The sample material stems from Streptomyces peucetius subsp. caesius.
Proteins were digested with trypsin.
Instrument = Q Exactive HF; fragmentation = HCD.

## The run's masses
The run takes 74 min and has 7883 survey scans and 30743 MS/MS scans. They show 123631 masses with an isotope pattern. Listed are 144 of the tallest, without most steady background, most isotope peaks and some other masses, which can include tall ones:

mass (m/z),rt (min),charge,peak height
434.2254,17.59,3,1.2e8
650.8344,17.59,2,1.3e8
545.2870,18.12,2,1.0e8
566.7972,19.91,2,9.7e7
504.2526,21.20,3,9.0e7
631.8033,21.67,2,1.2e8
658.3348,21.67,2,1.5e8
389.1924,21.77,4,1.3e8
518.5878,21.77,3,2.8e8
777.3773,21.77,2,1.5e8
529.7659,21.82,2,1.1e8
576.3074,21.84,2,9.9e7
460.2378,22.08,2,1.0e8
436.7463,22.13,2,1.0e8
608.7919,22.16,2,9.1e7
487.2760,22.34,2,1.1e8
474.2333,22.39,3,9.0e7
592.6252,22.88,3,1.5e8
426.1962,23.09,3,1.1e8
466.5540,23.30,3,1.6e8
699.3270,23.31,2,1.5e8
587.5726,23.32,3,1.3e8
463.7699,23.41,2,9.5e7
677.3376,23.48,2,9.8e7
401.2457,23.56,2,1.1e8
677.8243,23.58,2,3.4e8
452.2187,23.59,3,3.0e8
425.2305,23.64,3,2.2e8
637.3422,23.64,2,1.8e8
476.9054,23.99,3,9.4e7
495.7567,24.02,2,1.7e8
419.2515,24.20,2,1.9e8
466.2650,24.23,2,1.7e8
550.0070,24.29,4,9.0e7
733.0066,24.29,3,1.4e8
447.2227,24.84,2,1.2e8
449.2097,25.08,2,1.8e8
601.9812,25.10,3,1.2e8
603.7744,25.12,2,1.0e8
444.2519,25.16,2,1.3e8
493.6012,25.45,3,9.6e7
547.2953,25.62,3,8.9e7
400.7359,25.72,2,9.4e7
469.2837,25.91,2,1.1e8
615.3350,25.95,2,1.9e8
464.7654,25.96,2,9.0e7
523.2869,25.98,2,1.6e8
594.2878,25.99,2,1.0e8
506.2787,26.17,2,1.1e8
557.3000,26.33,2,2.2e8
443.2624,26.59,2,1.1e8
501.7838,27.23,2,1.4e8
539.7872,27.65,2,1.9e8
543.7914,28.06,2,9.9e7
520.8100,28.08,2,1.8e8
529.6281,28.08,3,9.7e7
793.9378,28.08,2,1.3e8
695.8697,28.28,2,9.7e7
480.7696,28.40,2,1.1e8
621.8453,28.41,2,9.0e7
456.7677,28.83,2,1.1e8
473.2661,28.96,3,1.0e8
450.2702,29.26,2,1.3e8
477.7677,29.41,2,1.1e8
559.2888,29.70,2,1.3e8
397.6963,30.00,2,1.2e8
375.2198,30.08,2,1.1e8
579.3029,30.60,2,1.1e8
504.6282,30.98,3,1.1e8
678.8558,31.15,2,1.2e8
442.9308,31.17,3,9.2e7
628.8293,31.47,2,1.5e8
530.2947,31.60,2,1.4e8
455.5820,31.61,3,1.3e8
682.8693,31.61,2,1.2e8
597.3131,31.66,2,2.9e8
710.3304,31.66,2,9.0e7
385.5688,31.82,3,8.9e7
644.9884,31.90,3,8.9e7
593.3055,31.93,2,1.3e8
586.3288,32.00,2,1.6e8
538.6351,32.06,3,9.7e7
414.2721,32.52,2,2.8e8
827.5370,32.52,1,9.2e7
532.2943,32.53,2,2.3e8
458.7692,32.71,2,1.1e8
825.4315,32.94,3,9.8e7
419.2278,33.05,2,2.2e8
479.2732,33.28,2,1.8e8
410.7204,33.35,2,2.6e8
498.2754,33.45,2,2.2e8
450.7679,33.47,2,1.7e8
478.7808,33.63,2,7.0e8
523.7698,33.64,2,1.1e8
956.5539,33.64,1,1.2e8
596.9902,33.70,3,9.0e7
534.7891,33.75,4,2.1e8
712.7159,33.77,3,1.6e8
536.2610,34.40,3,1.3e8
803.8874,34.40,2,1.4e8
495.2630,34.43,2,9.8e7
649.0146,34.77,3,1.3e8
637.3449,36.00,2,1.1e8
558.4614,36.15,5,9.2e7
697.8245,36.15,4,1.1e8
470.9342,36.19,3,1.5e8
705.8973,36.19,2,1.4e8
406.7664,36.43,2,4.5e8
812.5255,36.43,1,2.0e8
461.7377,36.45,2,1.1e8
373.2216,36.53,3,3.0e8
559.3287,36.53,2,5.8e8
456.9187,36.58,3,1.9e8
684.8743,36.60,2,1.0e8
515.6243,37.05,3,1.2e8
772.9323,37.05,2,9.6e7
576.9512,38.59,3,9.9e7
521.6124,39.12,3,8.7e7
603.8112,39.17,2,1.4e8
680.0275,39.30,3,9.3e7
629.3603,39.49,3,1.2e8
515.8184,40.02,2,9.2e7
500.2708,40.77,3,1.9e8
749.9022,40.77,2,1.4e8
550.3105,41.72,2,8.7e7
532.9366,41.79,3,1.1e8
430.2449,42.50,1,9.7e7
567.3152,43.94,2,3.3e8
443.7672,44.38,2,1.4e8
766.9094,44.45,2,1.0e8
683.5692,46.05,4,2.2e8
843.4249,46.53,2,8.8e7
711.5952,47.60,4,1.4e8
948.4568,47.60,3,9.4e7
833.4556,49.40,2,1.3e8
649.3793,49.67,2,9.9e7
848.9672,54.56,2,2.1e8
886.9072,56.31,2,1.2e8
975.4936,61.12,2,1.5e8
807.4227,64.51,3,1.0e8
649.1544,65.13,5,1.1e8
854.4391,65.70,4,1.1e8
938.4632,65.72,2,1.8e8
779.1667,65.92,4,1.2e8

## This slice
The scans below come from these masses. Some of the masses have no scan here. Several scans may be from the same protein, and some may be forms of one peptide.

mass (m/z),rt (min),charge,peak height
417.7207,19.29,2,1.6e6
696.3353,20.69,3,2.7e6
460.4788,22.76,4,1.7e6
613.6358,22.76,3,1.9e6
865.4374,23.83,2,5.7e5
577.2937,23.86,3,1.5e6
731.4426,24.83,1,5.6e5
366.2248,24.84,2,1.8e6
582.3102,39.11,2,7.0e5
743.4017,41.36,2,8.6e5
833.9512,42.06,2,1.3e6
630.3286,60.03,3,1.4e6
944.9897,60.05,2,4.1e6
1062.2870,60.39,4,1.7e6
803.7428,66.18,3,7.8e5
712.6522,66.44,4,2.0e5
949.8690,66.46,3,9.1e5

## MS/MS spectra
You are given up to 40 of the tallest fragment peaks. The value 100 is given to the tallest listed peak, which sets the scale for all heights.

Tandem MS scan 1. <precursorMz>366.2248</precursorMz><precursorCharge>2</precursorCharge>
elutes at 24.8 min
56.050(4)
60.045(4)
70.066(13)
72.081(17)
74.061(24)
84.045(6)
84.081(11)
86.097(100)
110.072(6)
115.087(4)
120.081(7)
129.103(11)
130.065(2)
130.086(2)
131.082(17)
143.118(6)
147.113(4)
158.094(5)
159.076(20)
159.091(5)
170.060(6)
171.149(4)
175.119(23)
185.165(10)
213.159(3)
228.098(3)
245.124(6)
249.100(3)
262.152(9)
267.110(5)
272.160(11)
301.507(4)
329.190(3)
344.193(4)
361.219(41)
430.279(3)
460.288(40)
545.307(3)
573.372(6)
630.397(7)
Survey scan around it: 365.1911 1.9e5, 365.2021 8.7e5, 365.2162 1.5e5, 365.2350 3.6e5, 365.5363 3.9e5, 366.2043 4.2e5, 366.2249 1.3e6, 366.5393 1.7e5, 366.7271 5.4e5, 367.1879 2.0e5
Top hit: TGLVVSR
Probability: 99%
Could also be: none in contention
Peak annotations:
175.12	y1+
262.15	y2+
361.22	y3+
460.29	y4+
573.37	y5+
630.40	y6+
159.08	b2+
272.16	b3+
158.09	y1-NH3+
245.12	y2-NH3+
344.19	y3-NH3+
74.06	a1+
131.08	a2+
185.17	int LV-CO
213.16	int LV
60.05	imm(S)
72.08	imm(V)
86.10	imm(L/I)

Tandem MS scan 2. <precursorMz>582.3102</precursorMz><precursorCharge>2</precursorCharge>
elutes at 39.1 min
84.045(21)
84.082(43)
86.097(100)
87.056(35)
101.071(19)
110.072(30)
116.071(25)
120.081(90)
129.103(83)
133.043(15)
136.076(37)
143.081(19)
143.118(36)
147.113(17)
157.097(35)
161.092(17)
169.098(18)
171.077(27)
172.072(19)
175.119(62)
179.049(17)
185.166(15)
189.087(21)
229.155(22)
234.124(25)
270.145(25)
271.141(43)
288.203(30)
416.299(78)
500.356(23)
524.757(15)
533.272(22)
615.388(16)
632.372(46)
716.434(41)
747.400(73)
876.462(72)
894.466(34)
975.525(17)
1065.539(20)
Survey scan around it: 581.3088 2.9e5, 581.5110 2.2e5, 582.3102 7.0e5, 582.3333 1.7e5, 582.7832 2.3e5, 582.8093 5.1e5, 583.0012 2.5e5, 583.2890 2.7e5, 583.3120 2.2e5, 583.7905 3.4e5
Top hit: STVC[+57.0215]TDILVR
Probability: 99%
Could also be: none in contention
Source protein: Daunorubicin biosynthesis enzyme (dpsH, Q9ZAT9)
Peak annotations:
175.12	y1+
500.36	y4+
615.39	y5+
716.43	y6+
876.46	y7+
975.53	y8+
189.09	b2+
171.08	b2-H2O+
270.15	b3-H2O+
161.09	a2+
86.10	imm(L/I)
133.04	imm(C(cam))

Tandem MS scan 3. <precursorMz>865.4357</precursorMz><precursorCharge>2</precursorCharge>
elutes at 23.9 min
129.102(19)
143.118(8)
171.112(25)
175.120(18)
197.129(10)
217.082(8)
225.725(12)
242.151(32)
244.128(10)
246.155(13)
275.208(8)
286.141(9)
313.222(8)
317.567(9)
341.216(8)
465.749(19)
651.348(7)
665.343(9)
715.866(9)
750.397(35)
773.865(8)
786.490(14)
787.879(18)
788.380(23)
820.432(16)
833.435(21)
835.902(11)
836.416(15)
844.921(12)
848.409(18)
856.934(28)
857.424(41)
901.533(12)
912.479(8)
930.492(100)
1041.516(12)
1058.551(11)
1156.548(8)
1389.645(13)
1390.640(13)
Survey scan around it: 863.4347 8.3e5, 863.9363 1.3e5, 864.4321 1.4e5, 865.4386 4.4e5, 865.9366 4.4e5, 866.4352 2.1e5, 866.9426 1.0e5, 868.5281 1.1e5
Top hit: VAAVDTDQPPAGPAAHGR
Probability: 90%
Could also be: none in contention
Source protein: Molybdopterin-dependent oxidoreductase (OGH68_13400, A0ABY6IHM3)
Peak annotations:
175.12	y1+
665.34	y7+
833.44	y9+
930.49	y10+
465.75	y10++
1058.55	y11+
1389.65	y14+
171.11	b2+
242.15	b3+
341.22	b4+
1041.52	y11-NH3+
1156.55	y12-NH3+
143.12	a2+
313.22	a4+
856.93	precursor-NH3++
217.08	int DT
286.14	int AVD
1390.64	y14+ iso1

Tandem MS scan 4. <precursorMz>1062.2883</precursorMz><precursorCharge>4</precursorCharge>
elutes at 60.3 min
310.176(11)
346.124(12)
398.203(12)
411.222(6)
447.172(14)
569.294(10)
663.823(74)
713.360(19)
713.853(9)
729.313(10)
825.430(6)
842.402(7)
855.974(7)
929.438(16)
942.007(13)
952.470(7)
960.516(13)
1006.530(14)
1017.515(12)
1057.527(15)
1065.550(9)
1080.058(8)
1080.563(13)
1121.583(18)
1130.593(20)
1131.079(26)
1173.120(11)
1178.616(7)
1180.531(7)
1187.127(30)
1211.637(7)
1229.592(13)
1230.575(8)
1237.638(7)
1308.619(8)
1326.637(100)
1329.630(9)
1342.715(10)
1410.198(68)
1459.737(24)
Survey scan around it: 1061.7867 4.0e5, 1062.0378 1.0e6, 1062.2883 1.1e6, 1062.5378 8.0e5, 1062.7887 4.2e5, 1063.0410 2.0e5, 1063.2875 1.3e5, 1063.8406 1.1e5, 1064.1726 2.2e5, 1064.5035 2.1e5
Top hit: no confident match

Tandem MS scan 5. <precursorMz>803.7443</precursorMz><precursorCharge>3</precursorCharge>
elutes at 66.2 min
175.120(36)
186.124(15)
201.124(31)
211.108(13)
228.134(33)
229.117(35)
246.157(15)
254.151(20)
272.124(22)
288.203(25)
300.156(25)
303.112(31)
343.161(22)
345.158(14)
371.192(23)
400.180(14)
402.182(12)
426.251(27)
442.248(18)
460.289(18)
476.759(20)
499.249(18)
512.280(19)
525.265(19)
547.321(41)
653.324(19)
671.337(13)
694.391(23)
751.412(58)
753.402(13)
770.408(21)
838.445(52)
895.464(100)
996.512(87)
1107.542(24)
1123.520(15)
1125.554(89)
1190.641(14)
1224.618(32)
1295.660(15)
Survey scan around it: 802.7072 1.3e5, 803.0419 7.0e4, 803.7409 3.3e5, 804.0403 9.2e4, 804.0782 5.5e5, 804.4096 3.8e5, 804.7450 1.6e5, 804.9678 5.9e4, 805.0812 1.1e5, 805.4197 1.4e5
Top hit: VQDGVATVIC[+57.0215]AAVETGSGFSTLAR
Probability: 99%
Could also be: none in contention
Source protein: Molybdopterin-dependent oxidoreductase (OGH68_13400, A0ABY6IHM3)
Peak annotations:
175.12	y1+
246.16	y2+
460.29	y4+
547.32	y5+
694.39	y6+
751.41	y7+
838.45	y8+
895.46	y9+
996.51	y10+
1125.55	y11+
1224.62	y12+
1295.66	y13+
228.13	b2+
343.16	b3+
400.18	b4+
499.25	b5+
671.34	b7+
770.41	b8+
1107.54	y11-H2O+
211.11	b2-NH3+
653.32	b7-H2O+
201.12	int TV
229.12	int VE
272.12	int DGV
300.16	int AVE
303.11	int C[+57.0215]AA
345.16	int IC[+57.0215]A
371.19	int AAVE
402.18	int C[+57.0215]AAV

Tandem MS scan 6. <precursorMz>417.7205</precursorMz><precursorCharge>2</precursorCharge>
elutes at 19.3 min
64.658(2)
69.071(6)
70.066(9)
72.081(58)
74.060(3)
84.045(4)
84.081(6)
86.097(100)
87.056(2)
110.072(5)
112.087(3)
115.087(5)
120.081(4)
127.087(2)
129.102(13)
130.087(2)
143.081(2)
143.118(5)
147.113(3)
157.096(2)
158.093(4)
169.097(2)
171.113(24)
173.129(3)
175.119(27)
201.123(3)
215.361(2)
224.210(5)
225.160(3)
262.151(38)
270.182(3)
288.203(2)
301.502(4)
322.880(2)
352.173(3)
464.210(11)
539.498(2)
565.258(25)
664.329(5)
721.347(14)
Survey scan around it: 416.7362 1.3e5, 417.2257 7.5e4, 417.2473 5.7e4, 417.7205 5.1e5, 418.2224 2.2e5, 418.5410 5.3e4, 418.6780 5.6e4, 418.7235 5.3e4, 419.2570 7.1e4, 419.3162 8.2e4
Top hit: IGVTSDSR
Probability: 99%
Could also be: none in contention
Peak annotations:
175.12	y1+
262.15	y2+
464.21	y4+
565.26	y5+
664.33	y6+
721.35	y7+
171.11	b2+
270.18	b3+
158.09	y1-NH3+
352.17	y7-H2O++
143.12	a2+
129.10	int GV-CO
157.10	int GV
173.13	int VT-CO
201.12	int VT
72.08	imm(V)
74.06	imm(T)
86.10	imm(L/I)
112.09	imm(R-NH3)

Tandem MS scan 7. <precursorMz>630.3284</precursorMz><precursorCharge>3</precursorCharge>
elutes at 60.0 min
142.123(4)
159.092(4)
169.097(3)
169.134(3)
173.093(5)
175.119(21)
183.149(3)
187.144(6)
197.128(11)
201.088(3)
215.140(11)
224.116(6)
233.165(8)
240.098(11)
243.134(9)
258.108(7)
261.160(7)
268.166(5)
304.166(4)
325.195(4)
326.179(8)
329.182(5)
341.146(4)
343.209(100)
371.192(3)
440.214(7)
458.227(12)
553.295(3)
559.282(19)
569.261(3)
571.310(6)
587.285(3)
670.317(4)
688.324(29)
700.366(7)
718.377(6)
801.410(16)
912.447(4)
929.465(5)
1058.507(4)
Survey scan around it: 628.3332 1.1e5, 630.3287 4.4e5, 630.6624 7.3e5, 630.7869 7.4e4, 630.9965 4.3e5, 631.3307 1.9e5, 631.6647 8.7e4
Top hit: ITAEGVFLEQLETDPAR
Probability: 99%
Could also be: none in contention
Peak annotations:
175.12	y1+
343.21	y3+
559.28	y5+
688.32	y6+
801.41	y7+
929.47	y8+
1058.51	y9+
215.14	b2+
571.31	b6+
718.38	b7+
325.20	y3-H2O+
326.18	y3-NH3+
670.32	y6-H2O+
912.45	y8-NH3+
197.13	b2-H2O+
268.17	b3-H2O+
553.30	b6-H2O+
700.37	b7-H2O+
187.14	a2+
169.10	int PA
173.09	int TA
201.09	int AE
233.17	int FL-CO
240.10	int EQ-H2O
243.13	int LE
258.11	int EQ
261.16	int FL
304.17	int GVF
371.19	int LEQ

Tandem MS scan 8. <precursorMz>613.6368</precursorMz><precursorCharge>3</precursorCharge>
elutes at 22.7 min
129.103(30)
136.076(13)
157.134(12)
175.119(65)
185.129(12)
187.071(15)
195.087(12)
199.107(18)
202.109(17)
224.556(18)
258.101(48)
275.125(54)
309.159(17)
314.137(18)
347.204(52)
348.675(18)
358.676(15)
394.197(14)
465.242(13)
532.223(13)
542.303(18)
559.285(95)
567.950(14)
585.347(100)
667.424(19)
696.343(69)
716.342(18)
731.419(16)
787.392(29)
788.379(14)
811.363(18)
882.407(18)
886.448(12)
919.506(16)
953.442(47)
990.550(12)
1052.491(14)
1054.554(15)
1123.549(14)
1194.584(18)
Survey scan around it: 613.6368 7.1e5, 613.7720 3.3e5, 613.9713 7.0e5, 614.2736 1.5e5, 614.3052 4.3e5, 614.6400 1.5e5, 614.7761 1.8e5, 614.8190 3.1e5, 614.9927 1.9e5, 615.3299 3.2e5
Top hit: HHGEAIAAVAADHPDTAR
Probability: 99%
Could also be: none in contention
Source protein: Molybdopterin-dependent oxidoreductase (OGH68_13400, A0ABY6IHM3)
Peak annotations:
175.12	y1+
347.20	y3+
559.29	y5+
696.34	y6+
348.68	y6++
811.36	y7+
882.41	y8+
953.44	y9+
1123.55	y11+
1194.58	y12+
567.95	y17+++
275.13	b2+
532.22	b5+
716.34	b7+
358.68	b7++
787.39	b8+
394.20	b8++
886.45	b9+
314.14	b3-H2O+
788.38	b16-H2O++
157.13	int AI-CO
185.13	int AI
187.07	int GE
195.09	int HG

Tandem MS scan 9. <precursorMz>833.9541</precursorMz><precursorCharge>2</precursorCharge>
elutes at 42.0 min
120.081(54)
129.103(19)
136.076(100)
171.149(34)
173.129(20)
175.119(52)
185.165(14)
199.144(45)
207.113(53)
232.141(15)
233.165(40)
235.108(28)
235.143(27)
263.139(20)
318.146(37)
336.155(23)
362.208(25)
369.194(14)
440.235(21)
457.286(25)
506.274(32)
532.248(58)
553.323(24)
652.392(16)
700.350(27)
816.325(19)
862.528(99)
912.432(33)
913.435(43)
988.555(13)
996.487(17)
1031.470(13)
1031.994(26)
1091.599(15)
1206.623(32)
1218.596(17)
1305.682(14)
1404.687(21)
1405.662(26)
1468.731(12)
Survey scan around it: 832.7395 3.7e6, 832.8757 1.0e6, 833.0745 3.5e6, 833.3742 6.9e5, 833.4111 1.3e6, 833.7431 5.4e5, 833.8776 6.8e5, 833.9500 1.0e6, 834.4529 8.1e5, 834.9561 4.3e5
Top hit: VVYVDNDPIVLAHGR
Probability: 99%
Could also be: none in contention
Source protein: SAM-dependent methyltransferase (OGH68_01875, A0ABY6I050)
Peak annotations:
175.12	y1+
232.14	y2+
369.19	y3+
440.24	y4+
553.32	y5+
652.39	y6+
862.53	y8+
1091.60	y10+
1206.62	y11+
1305.68	y12+
199.14	b2+
362.21	b3+
171.15	a2+
235.14	int VY-CO
263.14	int VY
136.08	imm(Y)

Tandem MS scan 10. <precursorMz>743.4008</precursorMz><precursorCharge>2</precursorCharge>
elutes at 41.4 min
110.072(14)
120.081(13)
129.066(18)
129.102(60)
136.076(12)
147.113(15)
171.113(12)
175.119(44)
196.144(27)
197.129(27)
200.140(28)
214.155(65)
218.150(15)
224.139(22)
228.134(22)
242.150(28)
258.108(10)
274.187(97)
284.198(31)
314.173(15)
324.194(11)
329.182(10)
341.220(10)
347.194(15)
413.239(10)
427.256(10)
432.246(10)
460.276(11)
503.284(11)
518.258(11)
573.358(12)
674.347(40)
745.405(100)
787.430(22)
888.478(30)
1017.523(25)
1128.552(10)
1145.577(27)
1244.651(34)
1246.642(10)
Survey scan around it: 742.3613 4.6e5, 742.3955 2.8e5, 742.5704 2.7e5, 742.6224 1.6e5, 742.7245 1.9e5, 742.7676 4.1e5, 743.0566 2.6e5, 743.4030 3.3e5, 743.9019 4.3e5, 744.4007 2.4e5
Top hit: QIVQETLGVEDVR
Probability: 99%
Could also be: none in contention
Source protein: Molybdopterin-dependent oxidoreductase (OGH68_13400, A0ABY6IHM3)
Peak annotations:
175.12	y1+
274.19	y2+
518.26	y4+
674.35	y6+
787.43	y7+
888.48	y8+
1017.52	y9+
1145.58	y10+
1244.65	y11+
242.15	b2+
341.22	b3+
1128.55	y10-NH3+
224.14	b2-H2O+
324.19	b3-NH3+
214.16	a2+
171.11	int LG
200.14	int VQ-CO
228.13	int VQ
258.11	int QE

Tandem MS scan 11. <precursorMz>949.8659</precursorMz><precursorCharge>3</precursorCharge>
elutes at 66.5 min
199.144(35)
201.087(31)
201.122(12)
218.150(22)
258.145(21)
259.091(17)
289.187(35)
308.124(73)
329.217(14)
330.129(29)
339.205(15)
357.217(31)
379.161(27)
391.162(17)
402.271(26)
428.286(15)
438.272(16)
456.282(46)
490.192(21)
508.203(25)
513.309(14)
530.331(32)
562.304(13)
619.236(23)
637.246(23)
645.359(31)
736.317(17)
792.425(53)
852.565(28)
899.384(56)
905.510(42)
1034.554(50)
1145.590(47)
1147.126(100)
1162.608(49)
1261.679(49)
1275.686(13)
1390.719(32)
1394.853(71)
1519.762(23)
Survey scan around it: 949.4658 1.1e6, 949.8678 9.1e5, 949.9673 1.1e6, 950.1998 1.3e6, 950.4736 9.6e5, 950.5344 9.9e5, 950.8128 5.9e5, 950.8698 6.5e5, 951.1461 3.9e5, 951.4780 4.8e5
Top hit: VVVTGVPGATGDREDPGFQLPLGLLALR
Probability: 90%
Could also be: none in contention
Source protein: Molybdopterin-dependent oxidoreductase (OGH68_13400, A0ABY6IHM3)
Peak annotations:
852.57	y8+
1394.85	y13+
1034.55	y19++
1147.13	y22++
1275.69	y25++
199.14	b2+
456.28	b5+
438.27	b5-H2O+
428.29	a5+
258.15	int VTG
339.21	int QLP
Apparently also in the isolation window: SGYAEEVQELFDQLAAK/2 at m/z 949.47, with y2+ 218.15, y3+ 289.19, b3+ 308.12, b4+ 379.16, y4+ 402.27, b5+ 508.20, y5+ 530.33, b6+ 637.25, y6+ 645.36, b7+ 736.32, y7+ 792.43, y8+ 905.51, y10+ 1162.61, y11+ 1261.68, y12+ 1390.72, y13+ 1519.76

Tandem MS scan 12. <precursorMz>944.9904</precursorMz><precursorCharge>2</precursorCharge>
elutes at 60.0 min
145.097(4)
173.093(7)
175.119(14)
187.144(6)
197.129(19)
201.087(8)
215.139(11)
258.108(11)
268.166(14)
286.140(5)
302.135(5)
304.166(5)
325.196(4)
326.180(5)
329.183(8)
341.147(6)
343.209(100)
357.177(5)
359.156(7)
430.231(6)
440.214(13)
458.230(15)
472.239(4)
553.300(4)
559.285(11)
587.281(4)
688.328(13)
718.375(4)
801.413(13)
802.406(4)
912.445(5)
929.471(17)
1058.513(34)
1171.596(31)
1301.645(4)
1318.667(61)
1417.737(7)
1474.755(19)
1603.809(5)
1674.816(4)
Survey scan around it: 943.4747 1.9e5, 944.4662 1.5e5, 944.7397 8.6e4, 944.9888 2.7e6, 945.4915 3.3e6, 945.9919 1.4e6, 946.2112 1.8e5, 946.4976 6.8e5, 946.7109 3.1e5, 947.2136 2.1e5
The same neutral mass as scan 7, in a different charge state and at about the same time. Recurring here: that scan's b7+, y1+, y3+, y5+, y6+, y7+, y8+ and y9+.
Top hit: ITAEGVFLEQLETDPAR
Probability: 99%
Could also be: none in contention
Peak annotations:
175.12	y1+
343.21	y3+
559.29	y5+
688.33	y6+
801.41	y7+
929.47	y8+
1058.51	y9+
1171.60	y10+
1318.67	y11+
1417.74	y12+
1474.76	y13+
1603.81	y14+
802.41	y14++
215.14	b2+
472.24	b5+
718.38	b7+
325.20	y3-H2O+
326.18	y3-NH3+
912.45	y8-NH3+
1301.65	y11-NH3+
197.13	b2-H2O+
268.17	b3-H2O+
553.30	b6-H2O+
187.14	a2+
145.10	int TA-CO
173.09	int TA
201.09	int AE
258.11	int EQ
286.14	int EGV
302.14	int TAE
304.17	int GVF
357.18	int AEGV
359.16	int TAEG

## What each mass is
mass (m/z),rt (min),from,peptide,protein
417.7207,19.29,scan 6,IGVTSDSR,-
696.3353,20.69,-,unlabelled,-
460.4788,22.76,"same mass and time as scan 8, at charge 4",HHGEAIAAVAADHPDTAR,Molybdopterin-dependent oxidoreductase (A0ABY6IHM3)
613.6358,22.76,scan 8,HHGEAIAAVAADHPDTAR,Molybdopterin-dependent oxidoreductase (A0ABY6IHM3)
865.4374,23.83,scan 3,VAAVDTDQPPAGPAAHGR,Molybdopterin-dependent oxidoreductase (A0ABY6IHM3)
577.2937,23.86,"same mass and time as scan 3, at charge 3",VAAVDTDQPPAGPAAHGR,Molybdopterin-dependent oxidoreductase (A0ABY6IHM3)
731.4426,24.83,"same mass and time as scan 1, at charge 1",TGLVVSR,-
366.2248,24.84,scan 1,TGLVVSR,-
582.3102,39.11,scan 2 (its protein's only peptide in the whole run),STVC[+57.0215]TDILVR,dpsH (rests on one peptide)
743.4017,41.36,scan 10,QIVQETLGVEDVR,Molybdopterin-dependent oxidoreductase (A0ABY6IHM3)
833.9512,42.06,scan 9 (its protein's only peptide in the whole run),VVYVDNDPIVLAHGR,SAM-dependent methyltransferase (A0ABY6I050) (rests on one peptide)
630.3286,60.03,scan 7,ITAEGVFLEQLETDPAR,-
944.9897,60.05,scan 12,ITAEGVFLEQLETDPAR,-
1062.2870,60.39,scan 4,unlabelled,-
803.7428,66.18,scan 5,VQDGVATVIC[+57.0215]AAVETGSGFSTLAR,Molybdopterin-dependent oxidoreductase (A0ABY6IHM3)
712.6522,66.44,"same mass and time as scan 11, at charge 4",VVVTGVPGATGDREDPGFQLPLGLLALR,Molybdopterin-dependent oxidoreductase (A0ABY6IHM3)
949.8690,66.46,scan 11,VVVTGVPGATGDREDPGFQLPLGLLALR,Molybdopterin-dependent oxidoreductase (A0ABY6IHM3)

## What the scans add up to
- Scans 3, 5, 8, 10 and 11: 5 peptides of Molybdopterin-dependent oxidoreductase (OGH68_13400, A0ABY6IHM3). These scans cover residues 106-123, 234-261 and 476-530 of its 762 residues.